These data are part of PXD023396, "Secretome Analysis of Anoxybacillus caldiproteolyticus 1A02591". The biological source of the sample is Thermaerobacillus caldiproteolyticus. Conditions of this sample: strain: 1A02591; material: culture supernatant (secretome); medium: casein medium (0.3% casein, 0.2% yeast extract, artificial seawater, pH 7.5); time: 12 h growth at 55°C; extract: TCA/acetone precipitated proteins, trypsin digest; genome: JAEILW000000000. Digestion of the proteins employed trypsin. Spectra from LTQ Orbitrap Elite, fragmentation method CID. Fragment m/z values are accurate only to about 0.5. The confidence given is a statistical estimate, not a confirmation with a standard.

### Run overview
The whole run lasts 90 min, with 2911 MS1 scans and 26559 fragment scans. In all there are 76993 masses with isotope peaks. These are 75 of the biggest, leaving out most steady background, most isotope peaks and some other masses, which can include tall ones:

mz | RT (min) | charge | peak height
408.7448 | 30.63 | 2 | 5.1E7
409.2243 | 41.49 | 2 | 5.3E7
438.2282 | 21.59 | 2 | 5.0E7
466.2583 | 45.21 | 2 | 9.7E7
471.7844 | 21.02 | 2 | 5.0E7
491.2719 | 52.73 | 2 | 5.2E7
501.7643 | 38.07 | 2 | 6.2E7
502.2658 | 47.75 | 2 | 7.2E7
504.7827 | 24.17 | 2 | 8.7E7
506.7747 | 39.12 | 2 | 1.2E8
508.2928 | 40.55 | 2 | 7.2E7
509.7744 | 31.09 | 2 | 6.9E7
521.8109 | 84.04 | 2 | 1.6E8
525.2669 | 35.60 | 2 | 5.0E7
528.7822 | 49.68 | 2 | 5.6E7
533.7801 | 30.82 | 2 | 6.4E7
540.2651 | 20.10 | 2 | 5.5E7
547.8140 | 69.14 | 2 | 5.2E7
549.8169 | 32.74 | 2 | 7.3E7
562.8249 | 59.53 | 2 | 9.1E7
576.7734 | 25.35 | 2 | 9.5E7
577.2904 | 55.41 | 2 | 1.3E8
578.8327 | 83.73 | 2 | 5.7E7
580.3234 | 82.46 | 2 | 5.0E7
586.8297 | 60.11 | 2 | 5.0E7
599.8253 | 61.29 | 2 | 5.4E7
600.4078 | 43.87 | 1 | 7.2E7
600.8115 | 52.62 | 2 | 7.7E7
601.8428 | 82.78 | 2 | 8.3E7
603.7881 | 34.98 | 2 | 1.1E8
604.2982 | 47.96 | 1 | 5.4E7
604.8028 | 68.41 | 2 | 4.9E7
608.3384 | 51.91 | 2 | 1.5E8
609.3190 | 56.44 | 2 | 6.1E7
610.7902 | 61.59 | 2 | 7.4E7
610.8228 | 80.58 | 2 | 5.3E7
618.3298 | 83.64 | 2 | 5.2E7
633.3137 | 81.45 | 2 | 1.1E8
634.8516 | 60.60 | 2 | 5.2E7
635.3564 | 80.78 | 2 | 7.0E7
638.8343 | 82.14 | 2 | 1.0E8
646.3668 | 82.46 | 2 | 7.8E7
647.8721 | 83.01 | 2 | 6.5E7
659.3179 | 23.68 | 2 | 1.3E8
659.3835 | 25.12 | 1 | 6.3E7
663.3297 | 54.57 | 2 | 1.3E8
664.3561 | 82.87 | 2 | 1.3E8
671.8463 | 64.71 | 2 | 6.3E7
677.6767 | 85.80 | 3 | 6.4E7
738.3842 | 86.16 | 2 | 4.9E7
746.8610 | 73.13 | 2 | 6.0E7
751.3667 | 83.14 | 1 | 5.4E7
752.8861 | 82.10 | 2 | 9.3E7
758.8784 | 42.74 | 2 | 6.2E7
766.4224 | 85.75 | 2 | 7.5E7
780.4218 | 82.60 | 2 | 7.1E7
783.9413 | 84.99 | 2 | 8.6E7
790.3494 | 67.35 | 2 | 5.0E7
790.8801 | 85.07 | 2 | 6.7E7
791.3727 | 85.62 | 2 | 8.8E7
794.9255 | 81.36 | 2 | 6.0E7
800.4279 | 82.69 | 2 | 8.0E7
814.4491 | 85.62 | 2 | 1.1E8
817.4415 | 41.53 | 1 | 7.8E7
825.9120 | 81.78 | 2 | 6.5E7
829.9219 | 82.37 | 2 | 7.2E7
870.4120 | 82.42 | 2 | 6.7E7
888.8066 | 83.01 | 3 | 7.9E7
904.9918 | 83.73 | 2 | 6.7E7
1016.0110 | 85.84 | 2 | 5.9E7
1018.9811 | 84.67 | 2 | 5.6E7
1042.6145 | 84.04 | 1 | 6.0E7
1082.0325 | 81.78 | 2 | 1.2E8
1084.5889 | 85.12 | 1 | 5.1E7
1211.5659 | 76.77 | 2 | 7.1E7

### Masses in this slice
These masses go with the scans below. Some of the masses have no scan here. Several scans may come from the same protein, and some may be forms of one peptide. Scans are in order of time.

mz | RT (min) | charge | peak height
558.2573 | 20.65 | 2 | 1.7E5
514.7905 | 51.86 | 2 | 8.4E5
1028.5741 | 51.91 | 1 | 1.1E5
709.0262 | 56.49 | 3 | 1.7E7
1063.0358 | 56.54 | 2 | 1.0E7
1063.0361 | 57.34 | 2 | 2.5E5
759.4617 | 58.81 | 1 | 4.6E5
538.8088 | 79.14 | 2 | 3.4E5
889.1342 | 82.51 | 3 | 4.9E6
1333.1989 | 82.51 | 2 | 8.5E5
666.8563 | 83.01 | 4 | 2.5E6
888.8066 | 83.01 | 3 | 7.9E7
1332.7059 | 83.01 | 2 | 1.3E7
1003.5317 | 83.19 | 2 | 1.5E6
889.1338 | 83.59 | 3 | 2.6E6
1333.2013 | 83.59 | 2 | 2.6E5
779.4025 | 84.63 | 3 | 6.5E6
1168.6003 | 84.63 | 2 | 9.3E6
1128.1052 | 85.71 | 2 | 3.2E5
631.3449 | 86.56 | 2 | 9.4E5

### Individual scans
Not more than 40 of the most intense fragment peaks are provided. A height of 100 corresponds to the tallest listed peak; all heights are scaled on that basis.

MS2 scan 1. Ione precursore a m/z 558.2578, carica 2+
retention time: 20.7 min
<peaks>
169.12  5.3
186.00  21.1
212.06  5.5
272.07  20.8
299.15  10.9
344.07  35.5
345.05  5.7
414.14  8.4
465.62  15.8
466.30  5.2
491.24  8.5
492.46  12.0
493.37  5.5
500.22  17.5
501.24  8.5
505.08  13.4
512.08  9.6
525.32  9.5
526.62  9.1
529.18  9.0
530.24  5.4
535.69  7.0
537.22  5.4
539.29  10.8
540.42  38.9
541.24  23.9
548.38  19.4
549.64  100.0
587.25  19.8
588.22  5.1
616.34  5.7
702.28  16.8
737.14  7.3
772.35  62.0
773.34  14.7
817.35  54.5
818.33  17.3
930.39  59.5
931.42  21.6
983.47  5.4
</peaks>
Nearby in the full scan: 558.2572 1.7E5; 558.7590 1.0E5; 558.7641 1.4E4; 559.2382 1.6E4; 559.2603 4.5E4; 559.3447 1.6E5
Fragment ions:
549.64 parent-H2O++
772.35 b7+
930.39 y8+
817.35 y7+
344.07 y3+
931.42 y8+ iso1
186.00 b2+
587.25 y5+
500.22 y4+
818.33 y7+ iso1
702.28 y6+
465.62 y8++
773.34 b7+ iso1
492.46 b9++
299.15 b3+
512.08 b5-NH3+
529.18 b5+
414.14 b4+
616.34 b6+
983.47 b9+
169.12 b2-NH3+
Candidate peptides:
* GQLDDSRPNN [99%]

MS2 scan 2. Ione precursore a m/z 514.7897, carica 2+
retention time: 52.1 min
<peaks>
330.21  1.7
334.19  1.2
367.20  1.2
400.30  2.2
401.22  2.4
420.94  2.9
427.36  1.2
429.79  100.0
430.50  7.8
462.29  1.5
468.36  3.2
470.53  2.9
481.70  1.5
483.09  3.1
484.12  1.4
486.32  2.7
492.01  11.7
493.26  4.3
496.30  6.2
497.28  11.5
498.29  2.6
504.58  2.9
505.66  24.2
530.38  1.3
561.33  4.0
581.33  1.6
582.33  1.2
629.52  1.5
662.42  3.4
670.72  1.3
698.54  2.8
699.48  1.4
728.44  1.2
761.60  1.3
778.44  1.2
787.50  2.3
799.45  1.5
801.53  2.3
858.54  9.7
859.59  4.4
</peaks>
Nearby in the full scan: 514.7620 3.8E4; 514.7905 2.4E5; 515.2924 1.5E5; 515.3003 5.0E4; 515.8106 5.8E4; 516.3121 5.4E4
Fragment ions:
429.79 y8++
505.66 parent-H2O++
497.28 a6+
858.54 y8+
859.59 y8+ iso1
561.33 y5+
662.42 y6+
468.36 b5+
Candidate peptides:
* GIPVTGESIR [99%]

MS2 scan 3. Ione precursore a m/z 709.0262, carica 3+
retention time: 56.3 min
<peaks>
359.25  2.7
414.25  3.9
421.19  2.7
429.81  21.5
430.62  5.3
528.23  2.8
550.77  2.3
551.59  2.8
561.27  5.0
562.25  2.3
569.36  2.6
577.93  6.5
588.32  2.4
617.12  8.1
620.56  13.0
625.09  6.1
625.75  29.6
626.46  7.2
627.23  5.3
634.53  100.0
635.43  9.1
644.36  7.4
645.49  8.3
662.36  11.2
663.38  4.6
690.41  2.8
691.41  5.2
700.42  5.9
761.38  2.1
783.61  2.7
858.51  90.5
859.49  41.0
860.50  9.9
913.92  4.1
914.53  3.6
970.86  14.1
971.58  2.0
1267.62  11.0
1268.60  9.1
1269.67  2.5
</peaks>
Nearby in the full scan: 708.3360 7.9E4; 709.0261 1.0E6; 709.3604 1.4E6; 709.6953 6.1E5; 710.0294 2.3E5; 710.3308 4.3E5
Relative to scan 2, this peptide measures about 1096.49 Da heavier. Shared peaks include scan 2's y5+, y6+, y8+ and y8++.
Fragment ions:
634.53 b12++
858.51 y8+
859.49 y8+ iso1
625.75 b12-H2O++ or b12-NH3++
429.81 y8++
970.86 y18++
662.36 y6+
1267.62 b12+
1268.60 b12+ iso1
644.36 y6-H2O+
577.93 b11++
561.27 y5+
663.38 y6+ iso1
913.92 y17++
414.25 b4+
588.32 a6+
562.25 y5+ iso1
761.38 y7+
971.58 y9+
Candidate peptides:
* GQLDDSRPNNGIPVTGESIR [90%]

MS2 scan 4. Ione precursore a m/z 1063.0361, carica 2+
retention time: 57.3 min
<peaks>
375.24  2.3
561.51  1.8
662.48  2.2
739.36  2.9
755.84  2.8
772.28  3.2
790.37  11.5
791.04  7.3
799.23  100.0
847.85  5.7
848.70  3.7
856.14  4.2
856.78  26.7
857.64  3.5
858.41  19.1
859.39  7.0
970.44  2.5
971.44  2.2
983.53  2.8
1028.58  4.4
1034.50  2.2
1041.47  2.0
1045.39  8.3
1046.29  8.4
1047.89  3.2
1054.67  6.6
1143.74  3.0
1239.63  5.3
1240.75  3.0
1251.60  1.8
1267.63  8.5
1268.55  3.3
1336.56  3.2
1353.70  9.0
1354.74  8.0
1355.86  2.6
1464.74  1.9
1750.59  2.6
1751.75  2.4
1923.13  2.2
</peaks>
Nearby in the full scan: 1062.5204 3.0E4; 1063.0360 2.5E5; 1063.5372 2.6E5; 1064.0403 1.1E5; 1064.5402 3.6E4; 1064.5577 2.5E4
The same neutral mass as scan 3, in a different charge state. The peaks in common include that scan's b12+, y6+, y8+ and y18++.
Fragment ions:
799.23 y15++
856.78 y16++
858.41 y8+
790.37 y15-H2O++ or y15-NH3++
1353.70 y13+
1267.63 b12+
1354.74 y13+ iso1
859.39 y8+ iso1
1028.58 y10+
1268.55 b12+ iso1
772.28 b7+
983.53 b9+
970.44 y18++
375.24 y3+
1034.50 y19++
662.48 y6+
Candidate peptides:
* GQLDDSRPNNGIPVTGESIR [99%]

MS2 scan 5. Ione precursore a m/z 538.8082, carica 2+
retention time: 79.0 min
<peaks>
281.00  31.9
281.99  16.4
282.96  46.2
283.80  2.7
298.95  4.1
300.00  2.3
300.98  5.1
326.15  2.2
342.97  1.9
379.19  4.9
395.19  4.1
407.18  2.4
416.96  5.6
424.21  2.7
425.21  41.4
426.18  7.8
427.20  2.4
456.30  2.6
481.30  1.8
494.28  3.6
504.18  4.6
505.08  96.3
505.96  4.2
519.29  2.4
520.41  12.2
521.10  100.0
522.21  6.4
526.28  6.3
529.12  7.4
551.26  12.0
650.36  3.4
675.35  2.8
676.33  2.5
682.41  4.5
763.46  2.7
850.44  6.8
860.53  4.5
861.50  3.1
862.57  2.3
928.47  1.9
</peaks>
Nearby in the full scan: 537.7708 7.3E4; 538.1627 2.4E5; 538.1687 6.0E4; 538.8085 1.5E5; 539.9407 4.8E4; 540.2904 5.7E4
Fragment ions:
551.26 y5+
526.28 b5+
682.41 b7+
395.19 y3+
494.28 y4+
650.36 y6+
763.46 y7+
Candidate peptides:
* ALELVGVGYR [90%]

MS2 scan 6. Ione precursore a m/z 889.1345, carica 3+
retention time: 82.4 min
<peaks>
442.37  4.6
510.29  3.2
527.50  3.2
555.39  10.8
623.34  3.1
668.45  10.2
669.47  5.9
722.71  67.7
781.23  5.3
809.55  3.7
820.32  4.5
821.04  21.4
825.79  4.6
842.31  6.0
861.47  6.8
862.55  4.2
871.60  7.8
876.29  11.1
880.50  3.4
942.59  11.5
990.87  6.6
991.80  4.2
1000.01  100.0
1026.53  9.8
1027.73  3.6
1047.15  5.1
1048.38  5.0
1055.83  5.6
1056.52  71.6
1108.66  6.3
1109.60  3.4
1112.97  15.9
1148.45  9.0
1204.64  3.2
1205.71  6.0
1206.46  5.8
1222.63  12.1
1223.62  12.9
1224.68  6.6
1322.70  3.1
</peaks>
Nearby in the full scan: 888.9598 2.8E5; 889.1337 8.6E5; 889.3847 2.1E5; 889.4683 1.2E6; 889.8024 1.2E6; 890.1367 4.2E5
Fragment ions:
1056.52 y19++
722.71 y13++
1112.97 y20++
1222.63 b12+
942.59 y17++ or b18-H2O++
876.29 y16-H2O++ or y16-NH3++
555.39 b6+
668.45 b7+
1026.53 b10+
1148.45 y21++
861.47 y8+
669.47 b7+ iso1
1047.15 y19-H2O++
442.37 b5+
862.55 y8+ iso1
1027.73 b10+ iso1
880.50 b9-NH3+
1204.64 b12-H2O+
Candidate peptides:
* AALDALLNN(deam)EPVPTQQKPSIGC(cam)SIK [70%]
* AALDALLN(deam)NEPVPTQQKPSIGC(cam)SIK [15%]
* something else [15%]
The peaks do not settle the modification site.

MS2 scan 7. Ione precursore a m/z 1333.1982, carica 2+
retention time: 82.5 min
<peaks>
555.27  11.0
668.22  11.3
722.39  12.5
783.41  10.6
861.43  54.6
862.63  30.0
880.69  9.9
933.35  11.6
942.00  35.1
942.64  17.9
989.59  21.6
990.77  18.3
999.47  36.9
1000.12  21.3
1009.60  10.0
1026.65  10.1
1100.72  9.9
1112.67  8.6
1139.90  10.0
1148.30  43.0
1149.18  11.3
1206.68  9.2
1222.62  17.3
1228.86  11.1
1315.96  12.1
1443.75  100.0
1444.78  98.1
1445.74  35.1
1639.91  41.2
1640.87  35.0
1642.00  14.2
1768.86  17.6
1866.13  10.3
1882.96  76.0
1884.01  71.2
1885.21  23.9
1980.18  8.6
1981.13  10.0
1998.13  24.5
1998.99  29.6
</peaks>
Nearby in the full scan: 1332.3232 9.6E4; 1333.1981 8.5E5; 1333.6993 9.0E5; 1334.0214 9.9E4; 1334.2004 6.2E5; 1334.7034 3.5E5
Fragment ions:
1443.75 y13+
1444.78 y13+ iso1
1882.96 y17+
1884.01 y17+ iso1
861.43 y8+
1148.30 y21++
1639.91 y15+
999.47 y18++
942.00 y17++
1640.87 y15+ iso1
862.63 y8+ iso1
1998.99 y18+ iso1
1998.13 y18+
989.59 y9+
1768.86 y16+
1222.62 b12+
722.39 y13++
668.22 b7+
555.27 b6+
783.41 b8+
1026.65 b10+
1009.60 b10-NH3+
1112.67 y20++
Candidate peptides:
* AALDALLN(deam)NEPVPTQQKPSIGC(cam)SIK [85%]
* something else [15%]

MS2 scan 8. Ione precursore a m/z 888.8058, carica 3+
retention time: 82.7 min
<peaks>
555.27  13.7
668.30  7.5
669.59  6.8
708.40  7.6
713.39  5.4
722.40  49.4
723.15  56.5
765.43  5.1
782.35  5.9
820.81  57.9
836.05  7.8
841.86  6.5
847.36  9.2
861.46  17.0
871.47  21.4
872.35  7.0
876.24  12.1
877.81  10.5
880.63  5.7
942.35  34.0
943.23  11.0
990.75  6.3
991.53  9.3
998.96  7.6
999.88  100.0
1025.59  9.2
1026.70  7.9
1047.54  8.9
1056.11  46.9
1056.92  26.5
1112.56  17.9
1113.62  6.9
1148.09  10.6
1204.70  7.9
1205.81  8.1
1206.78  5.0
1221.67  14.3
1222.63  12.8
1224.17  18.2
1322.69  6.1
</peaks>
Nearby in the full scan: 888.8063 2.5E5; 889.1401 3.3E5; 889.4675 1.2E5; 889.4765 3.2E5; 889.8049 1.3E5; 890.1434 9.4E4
Compared with scan 7, the neutral mass is about 0.99 Da lighter. The peaks in common include scan 7's b6+, b7+, y8+, y13++, y17++, y20++ and y21++.
Fragment ions:
820.81 y15++
722.40 y13++
942.35 y17++
1112.56 y20++
861.46 y8+
1221.67 b12+
555.27 b6+
1222.63 b12+ iso1
876.24 y16-H2O++
1148.09 y21++
1025.59 b10+
1204.70 b12-NH3+
998.96 y18++
668.30 b7+
782.35 b8+
713.39 y13-H2O++
Candidate peptides:
* AALDALLNNEPVPTQQKPSIGC(cam)SIK [90%]

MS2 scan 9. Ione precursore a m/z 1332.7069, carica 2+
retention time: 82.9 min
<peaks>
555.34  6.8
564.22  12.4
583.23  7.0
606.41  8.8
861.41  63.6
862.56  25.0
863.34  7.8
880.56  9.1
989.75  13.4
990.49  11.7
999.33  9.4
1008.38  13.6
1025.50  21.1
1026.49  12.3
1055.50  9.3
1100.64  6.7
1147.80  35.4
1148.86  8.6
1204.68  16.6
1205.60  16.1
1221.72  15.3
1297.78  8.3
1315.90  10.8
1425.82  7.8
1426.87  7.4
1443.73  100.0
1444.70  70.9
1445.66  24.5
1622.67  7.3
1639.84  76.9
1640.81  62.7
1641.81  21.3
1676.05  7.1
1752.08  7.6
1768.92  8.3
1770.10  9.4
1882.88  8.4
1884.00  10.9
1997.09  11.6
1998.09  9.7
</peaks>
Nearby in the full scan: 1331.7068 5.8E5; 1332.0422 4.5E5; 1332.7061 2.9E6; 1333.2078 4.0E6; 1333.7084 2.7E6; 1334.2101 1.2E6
Same neutral mass as scan 8, in a different charge state and at about the same time. Recurring here: scan 8's b6+, b10+, b12+, y8+, y18++ and y21++.
Fragment ions:
1443.73 y13+
1639.84 y15+
1444.70 y13+ iso1
861.41 y8+
1640.81 y15+ iso1
1147.80 y21++
862.56 y8+ iso1
1025.50 b10+
1204.68 b12-NH3+
1221.72 b12+
1008.38 b10-NH3+
564.22 y5+
1026.49 b10+ iso1
1997.09 y18+
1884.00 b18-NH3+
1998.09 y18+ iso1
999.33 y18++
1770.10 y16+ iso1
1055.50 y19++
1882.88 y17+
1768.92 y16+
1425.82 y13-H2O+
1426.87 y13-H2O+ iso1
555.34 b6+
1100.64 y10-NH3+
Candidate peptides:
* AALDALLNNEPVPTQQKPSIGC(cam)SIK [90%]

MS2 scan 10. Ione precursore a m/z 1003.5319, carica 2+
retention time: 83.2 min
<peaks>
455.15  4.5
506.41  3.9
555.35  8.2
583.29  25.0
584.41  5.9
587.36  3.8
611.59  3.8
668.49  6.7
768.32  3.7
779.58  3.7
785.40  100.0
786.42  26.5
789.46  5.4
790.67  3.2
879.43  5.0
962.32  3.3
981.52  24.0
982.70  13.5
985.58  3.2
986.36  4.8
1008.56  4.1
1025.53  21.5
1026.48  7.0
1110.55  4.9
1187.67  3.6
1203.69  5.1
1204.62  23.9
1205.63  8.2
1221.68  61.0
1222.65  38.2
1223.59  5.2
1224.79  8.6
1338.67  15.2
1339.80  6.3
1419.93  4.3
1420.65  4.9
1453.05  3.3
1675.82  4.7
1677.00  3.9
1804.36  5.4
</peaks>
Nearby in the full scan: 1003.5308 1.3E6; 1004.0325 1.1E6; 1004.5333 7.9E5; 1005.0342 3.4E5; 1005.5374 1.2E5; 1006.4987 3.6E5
Compared with scan 8, this peptide measures about 658.35 Da lighter. The peaks in common include scan 8's b6+, b7+, b10+ and b12+.
Fragment ions:
785.40 y7+
1221.68 b12+
1222.65 b12+ iso1
786.42 y7+ iso1
981.52 y9+
1204.62 b12-NH3+
1025.53 b10+
1338.67 y12+
982.70 y9+ iso1
1224.79 y11+
1205.63 b12-NH3+ iso1
555.35 b6+
1026.48 b10+ iso1
668.49 b7+
1339.80 y12+ iso1
1203.69 b12-H2O+
879.43 b9-NH3+
1110.55 y10+
1675.82 b16+
1419.93 b14+
1008.56 b10-NH3+
1677.00 b16+ iso1
587.36 y5+
768.32 y7-NH3+
Candidate peptides:
* AALDALLNNEPVPTQQKPS [99%]

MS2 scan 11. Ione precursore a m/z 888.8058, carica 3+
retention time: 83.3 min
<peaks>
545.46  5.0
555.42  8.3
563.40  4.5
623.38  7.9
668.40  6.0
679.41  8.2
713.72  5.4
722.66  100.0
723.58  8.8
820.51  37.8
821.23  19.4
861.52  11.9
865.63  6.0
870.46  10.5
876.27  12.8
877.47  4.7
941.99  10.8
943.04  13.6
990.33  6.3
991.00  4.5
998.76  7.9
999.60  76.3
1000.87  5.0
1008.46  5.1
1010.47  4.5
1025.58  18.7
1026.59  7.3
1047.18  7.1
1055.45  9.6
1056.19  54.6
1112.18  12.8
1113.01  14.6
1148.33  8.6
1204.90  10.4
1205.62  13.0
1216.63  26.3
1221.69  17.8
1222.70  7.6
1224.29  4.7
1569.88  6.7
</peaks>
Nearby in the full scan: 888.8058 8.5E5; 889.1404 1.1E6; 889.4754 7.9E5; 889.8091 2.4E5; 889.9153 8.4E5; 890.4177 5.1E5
Same precursor as scan 8. The peaks in common include that scan's b6+, b7+, b10+, b12+, y8+, y13++, y15++ and y20++.
Fragment ions:
722.66 y13++
820.51 y15++
1025.58 b10+
1221.69 b12+
1205.62 y22++
876.27 y16-H2O++
1112.18 y20++
861.52 y8+
941.99 y17++ or b18-H2O++
1055.45 y19++
555.42 b6+
623.38 y11++
1222.70 b12+ iso1
1026.59 b10+ iso1
668.40 b7+
1008.46 b10-NH3+
Candidate peptides:
* AALDALLNNEPVPTQQKPSIGC(cam)SIK [90%]

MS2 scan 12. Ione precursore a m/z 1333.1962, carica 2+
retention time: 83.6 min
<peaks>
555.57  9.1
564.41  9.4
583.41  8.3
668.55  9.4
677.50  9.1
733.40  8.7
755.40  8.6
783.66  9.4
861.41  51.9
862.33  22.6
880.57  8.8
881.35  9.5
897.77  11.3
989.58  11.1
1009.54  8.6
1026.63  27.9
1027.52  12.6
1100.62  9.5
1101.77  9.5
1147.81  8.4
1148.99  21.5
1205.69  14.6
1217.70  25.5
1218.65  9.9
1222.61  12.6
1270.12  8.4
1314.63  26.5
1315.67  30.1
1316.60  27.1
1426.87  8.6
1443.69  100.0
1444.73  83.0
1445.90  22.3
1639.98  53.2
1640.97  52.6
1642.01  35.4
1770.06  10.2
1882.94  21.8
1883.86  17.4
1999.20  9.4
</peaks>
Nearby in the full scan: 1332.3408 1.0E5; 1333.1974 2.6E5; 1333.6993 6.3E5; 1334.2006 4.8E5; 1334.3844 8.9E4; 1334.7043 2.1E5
Same precursor as scan 7. Shared peaks include that scan's b8+, b10+, b12+, y8+, y9+, y13+, y15+ and y17+.
Fragment ions:
1443.69 y13+
1444.73 y13+ iso1
1639.98 y15+
1640.97 y15+ iso1
861.41 y8+
1026.63 b10+
862.33 y8+ iso1
1882.94 y17+
1883.86 y17+ iso1
1205.69 b12-NH3+ or y22++
1027.52 b10+ iso1
1222.61 b12+
897.77 b9+
989.58 y9+
1100.62 y10-NH3+
668.55 b7+
564.41 y5+
783.66 b8+
555.57 b6+
677.50 y6+
880.57 b9-NH3+
755.40 a8+
1426.87 y13-NH3+
1009.54 b10-NH3+
Candidate peptides:
* AALDALLN(deam)NEPVPTQQKPSIGC(cam)SIK [85%]
* AALDALLNN(deam)EPVPTQQKPSIGC(cam)SIK [15%]
The peaks do not settle the modification site.

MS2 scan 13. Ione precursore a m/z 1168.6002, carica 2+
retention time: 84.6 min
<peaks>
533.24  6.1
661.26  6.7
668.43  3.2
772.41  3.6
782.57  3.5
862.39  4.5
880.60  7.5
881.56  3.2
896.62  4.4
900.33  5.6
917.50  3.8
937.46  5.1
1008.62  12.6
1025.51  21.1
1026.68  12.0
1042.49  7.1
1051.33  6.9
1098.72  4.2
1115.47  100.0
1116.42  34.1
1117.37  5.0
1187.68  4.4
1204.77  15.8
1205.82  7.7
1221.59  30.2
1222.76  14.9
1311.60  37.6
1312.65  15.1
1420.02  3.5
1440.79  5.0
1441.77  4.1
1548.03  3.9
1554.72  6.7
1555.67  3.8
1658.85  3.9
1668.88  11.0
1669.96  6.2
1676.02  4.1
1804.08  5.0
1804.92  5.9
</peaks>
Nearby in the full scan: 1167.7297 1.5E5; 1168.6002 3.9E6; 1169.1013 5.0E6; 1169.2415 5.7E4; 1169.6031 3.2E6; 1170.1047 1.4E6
Compared with scan 8, the neutral mass is about 328.21 Da lighter. The peaks in common include scan 8's b7+, b8+, b10+ and b12+. Moved by the same mass: that scan's y8+ to 533.24 (y5+ here).
Fragment ions:
1115.47 y10+
1311.60 y12+
1116.42 y10+ iso1
1221.59 b12+
1025.51 b10+
1312.65 y12+ iso1
1222.76 b12+ iso1
1008.62 b10-NH3+
1026.68 b10+ iso1
1668.88 y15+
661.26 y6+
1554.72 y14+
1669.96 y15+ iso1
533.24 y5+
1804.92 b17+ iso1
900.33 y8-NH3+
1440.79 y13+
1804.08 b17+
896.62 b9+
1676.02 b16+
1441.77 y13+ iso1
1658.85 b16-NH3+
917.50 y8+
1555.67 y14+ iso1
772.41 y7-NH3+
782.57 b8+
668.43 b7+
Candidate peptides:
* AALDALLNNEPVPTQQKPSIGC(cam) [90%]

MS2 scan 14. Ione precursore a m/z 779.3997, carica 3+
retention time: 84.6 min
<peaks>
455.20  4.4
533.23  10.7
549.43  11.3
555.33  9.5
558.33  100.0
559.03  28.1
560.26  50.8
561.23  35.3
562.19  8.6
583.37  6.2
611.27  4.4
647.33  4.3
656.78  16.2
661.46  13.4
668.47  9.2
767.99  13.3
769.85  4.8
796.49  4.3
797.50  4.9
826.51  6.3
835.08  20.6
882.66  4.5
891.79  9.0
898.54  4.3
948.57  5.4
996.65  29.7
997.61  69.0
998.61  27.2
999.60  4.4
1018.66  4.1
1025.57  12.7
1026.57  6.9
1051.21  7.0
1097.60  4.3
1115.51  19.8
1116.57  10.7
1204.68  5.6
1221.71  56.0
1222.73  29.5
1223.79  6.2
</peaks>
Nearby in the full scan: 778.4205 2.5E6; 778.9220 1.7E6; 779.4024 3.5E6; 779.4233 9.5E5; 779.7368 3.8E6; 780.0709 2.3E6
Same neutral mass as scan 13, in a different charge state and at about the same time. The peaks in common include scan 13's b7+, b10+, b12+, y5+, y6+ and y10+.
Fragment ions:
558.33 y10++
997.61 a10+
1221.71 b12+
1222.73 b12+ iso1
835.08 y15++
1115.51 y10+
656.78 y12++
661.46 y6+
1025.57 b10+
533.23 y5+
1116.57 y10+ iso1
555.33 b6+
668.47 b7+
891.79 y16++
1051.21 b20++
1026.57 b10+ iso1
1204.68 b12-NH3+
882.66 y16-H2O++
647.33 y12-H2O++
1018.66 y9+
Candidate peptides:
* AALDALLNNEPVPTQQKPSIGC(cam) [90%]

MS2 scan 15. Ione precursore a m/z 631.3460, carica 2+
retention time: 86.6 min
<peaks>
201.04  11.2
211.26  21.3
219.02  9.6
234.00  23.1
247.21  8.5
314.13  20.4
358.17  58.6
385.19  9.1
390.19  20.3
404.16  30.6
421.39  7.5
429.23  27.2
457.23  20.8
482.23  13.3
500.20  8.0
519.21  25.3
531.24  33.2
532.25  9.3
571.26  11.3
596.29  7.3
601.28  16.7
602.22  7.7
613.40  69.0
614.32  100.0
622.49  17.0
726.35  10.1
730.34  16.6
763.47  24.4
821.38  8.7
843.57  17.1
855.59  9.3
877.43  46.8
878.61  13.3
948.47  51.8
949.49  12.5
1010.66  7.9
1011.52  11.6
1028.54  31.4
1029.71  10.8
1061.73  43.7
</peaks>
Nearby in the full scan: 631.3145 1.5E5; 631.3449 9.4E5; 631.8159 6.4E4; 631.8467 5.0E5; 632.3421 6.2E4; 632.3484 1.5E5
Fragment ions:
948.47 y9+
877.43 y8+
1061.73 y10+
531.24 y10++
1028.54 b10+
519.21 y5+
763.47 y7+
234.00 y2+
314.13 b3+
390.19 y4+
622.49 parent-H2O++
878.61 y8+ iso1
482.23 b5-NH3+
949.49 y9+ iso1
1011.52 b10-NH3+
201.04 b2+
1029.71 b10+ iso1
726.35 b7-NH3+
385.19 b4+
1010.66 b10-H2O+
Candidate peptides:
* SLLANMIEGVSK [99%]

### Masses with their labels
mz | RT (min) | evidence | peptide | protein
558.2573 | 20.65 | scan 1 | GQLDDSRPNN | Peroxiredoxin (A0A7V9Z7E9)
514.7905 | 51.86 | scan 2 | GIPVTGESIR | Peroxiredoxin (A0A7V9Z7E9)
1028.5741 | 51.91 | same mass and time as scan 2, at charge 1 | GIPVTGESIR | Peroxiredoxin (A0A7V9Z7E9)
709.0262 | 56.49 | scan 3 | GQLDDSRPNNGIPVTGESIR | Peroxiredoxin (A0A7V9Z7E9)
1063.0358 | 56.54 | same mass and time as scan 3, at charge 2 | GQLDDSRPNNGIPVTGESIR | Peroxiredoxin (A0A7V9Z7E9)
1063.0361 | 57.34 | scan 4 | GQLDDSRPNNGIPVTGESIR | Peroxiredoxin (A0A7V9Z7E9)
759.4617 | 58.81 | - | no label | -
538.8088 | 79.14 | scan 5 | ALELVGVGYR | rplF
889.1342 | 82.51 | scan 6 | AALDALLNN(deam)EPVPTQQKPSIGC(cam)SIK (site uncertain) | Peroxiredoxin (A0A7V9Z7E9)
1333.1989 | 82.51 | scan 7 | AALDALLN(deam)NEPVPTQQKPSIGC(cam)SIK | Peroxiredoxin (A0A7V9Z7E9)
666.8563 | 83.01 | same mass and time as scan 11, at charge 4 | AALDALLNNEPVPTQQKPSIGC(cam)SIK | Peroxiredoxin (A0A7V9Z7E9)
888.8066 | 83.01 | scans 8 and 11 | AALDALLNNEPVPTQQKPSIGC(cam)SIK | Peroxiredoxin (A0A7V9Z7E9)
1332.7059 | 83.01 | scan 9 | AALDALLNNEPVPTQQKPSIGC(cam)SIK | Peroxiredoxin (A0A7V9Z7E9)
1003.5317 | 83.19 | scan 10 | AALDALLNNEPVPTQQKPS | Peroxiredoxin (A0A7V9Z7E9)
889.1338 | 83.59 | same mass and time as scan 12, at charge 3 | AALDALLN(deam)NEPVPTQQKPSIGC(cam)SIK (site uncertain) | Peroxiredoxin (A0A7V9Z7E9)
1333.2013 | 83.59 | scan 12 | AALDALLN(deam)NEPVPTQQKPSIGC(cam)SIK (site uncertain) | Peroxiredoxin (A0A7V9Z7E9)
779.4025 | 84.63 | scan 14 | AALDALLNNEPVPTQQKPSIGC(cam) | Peroxiredoxin (A0A7V9Z7E9)
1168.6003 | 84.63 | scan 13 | AALDALLNNEPVPTQQKPSIGC(cam) | Peroxiredoxin (A0A7V9Z7E9)
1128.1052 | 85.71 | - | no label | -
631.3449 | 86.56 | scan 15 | SLLANMIEGVSK | rplF

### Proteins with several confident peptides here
- Scans 1, 2, 3, 4, 6, 7, 8, 9, 10, 11, 12, 13 and 14: 6 peptides of Peroxiredoxin (HNR31_002113, A0A7V9Z7E9, Thermaerobacillus caldiproteolyticus). These scans cover residues 138-182 of its 186 residues.
- Scans 5 and 15: 2 peptides of Large ribosomal subunit protein uL6 (rplF, A0A7V9ZA12, Thermaerobacillus caldiproteolyticus). These scans cover residues 70-81 and 86-95 of its 178 residues.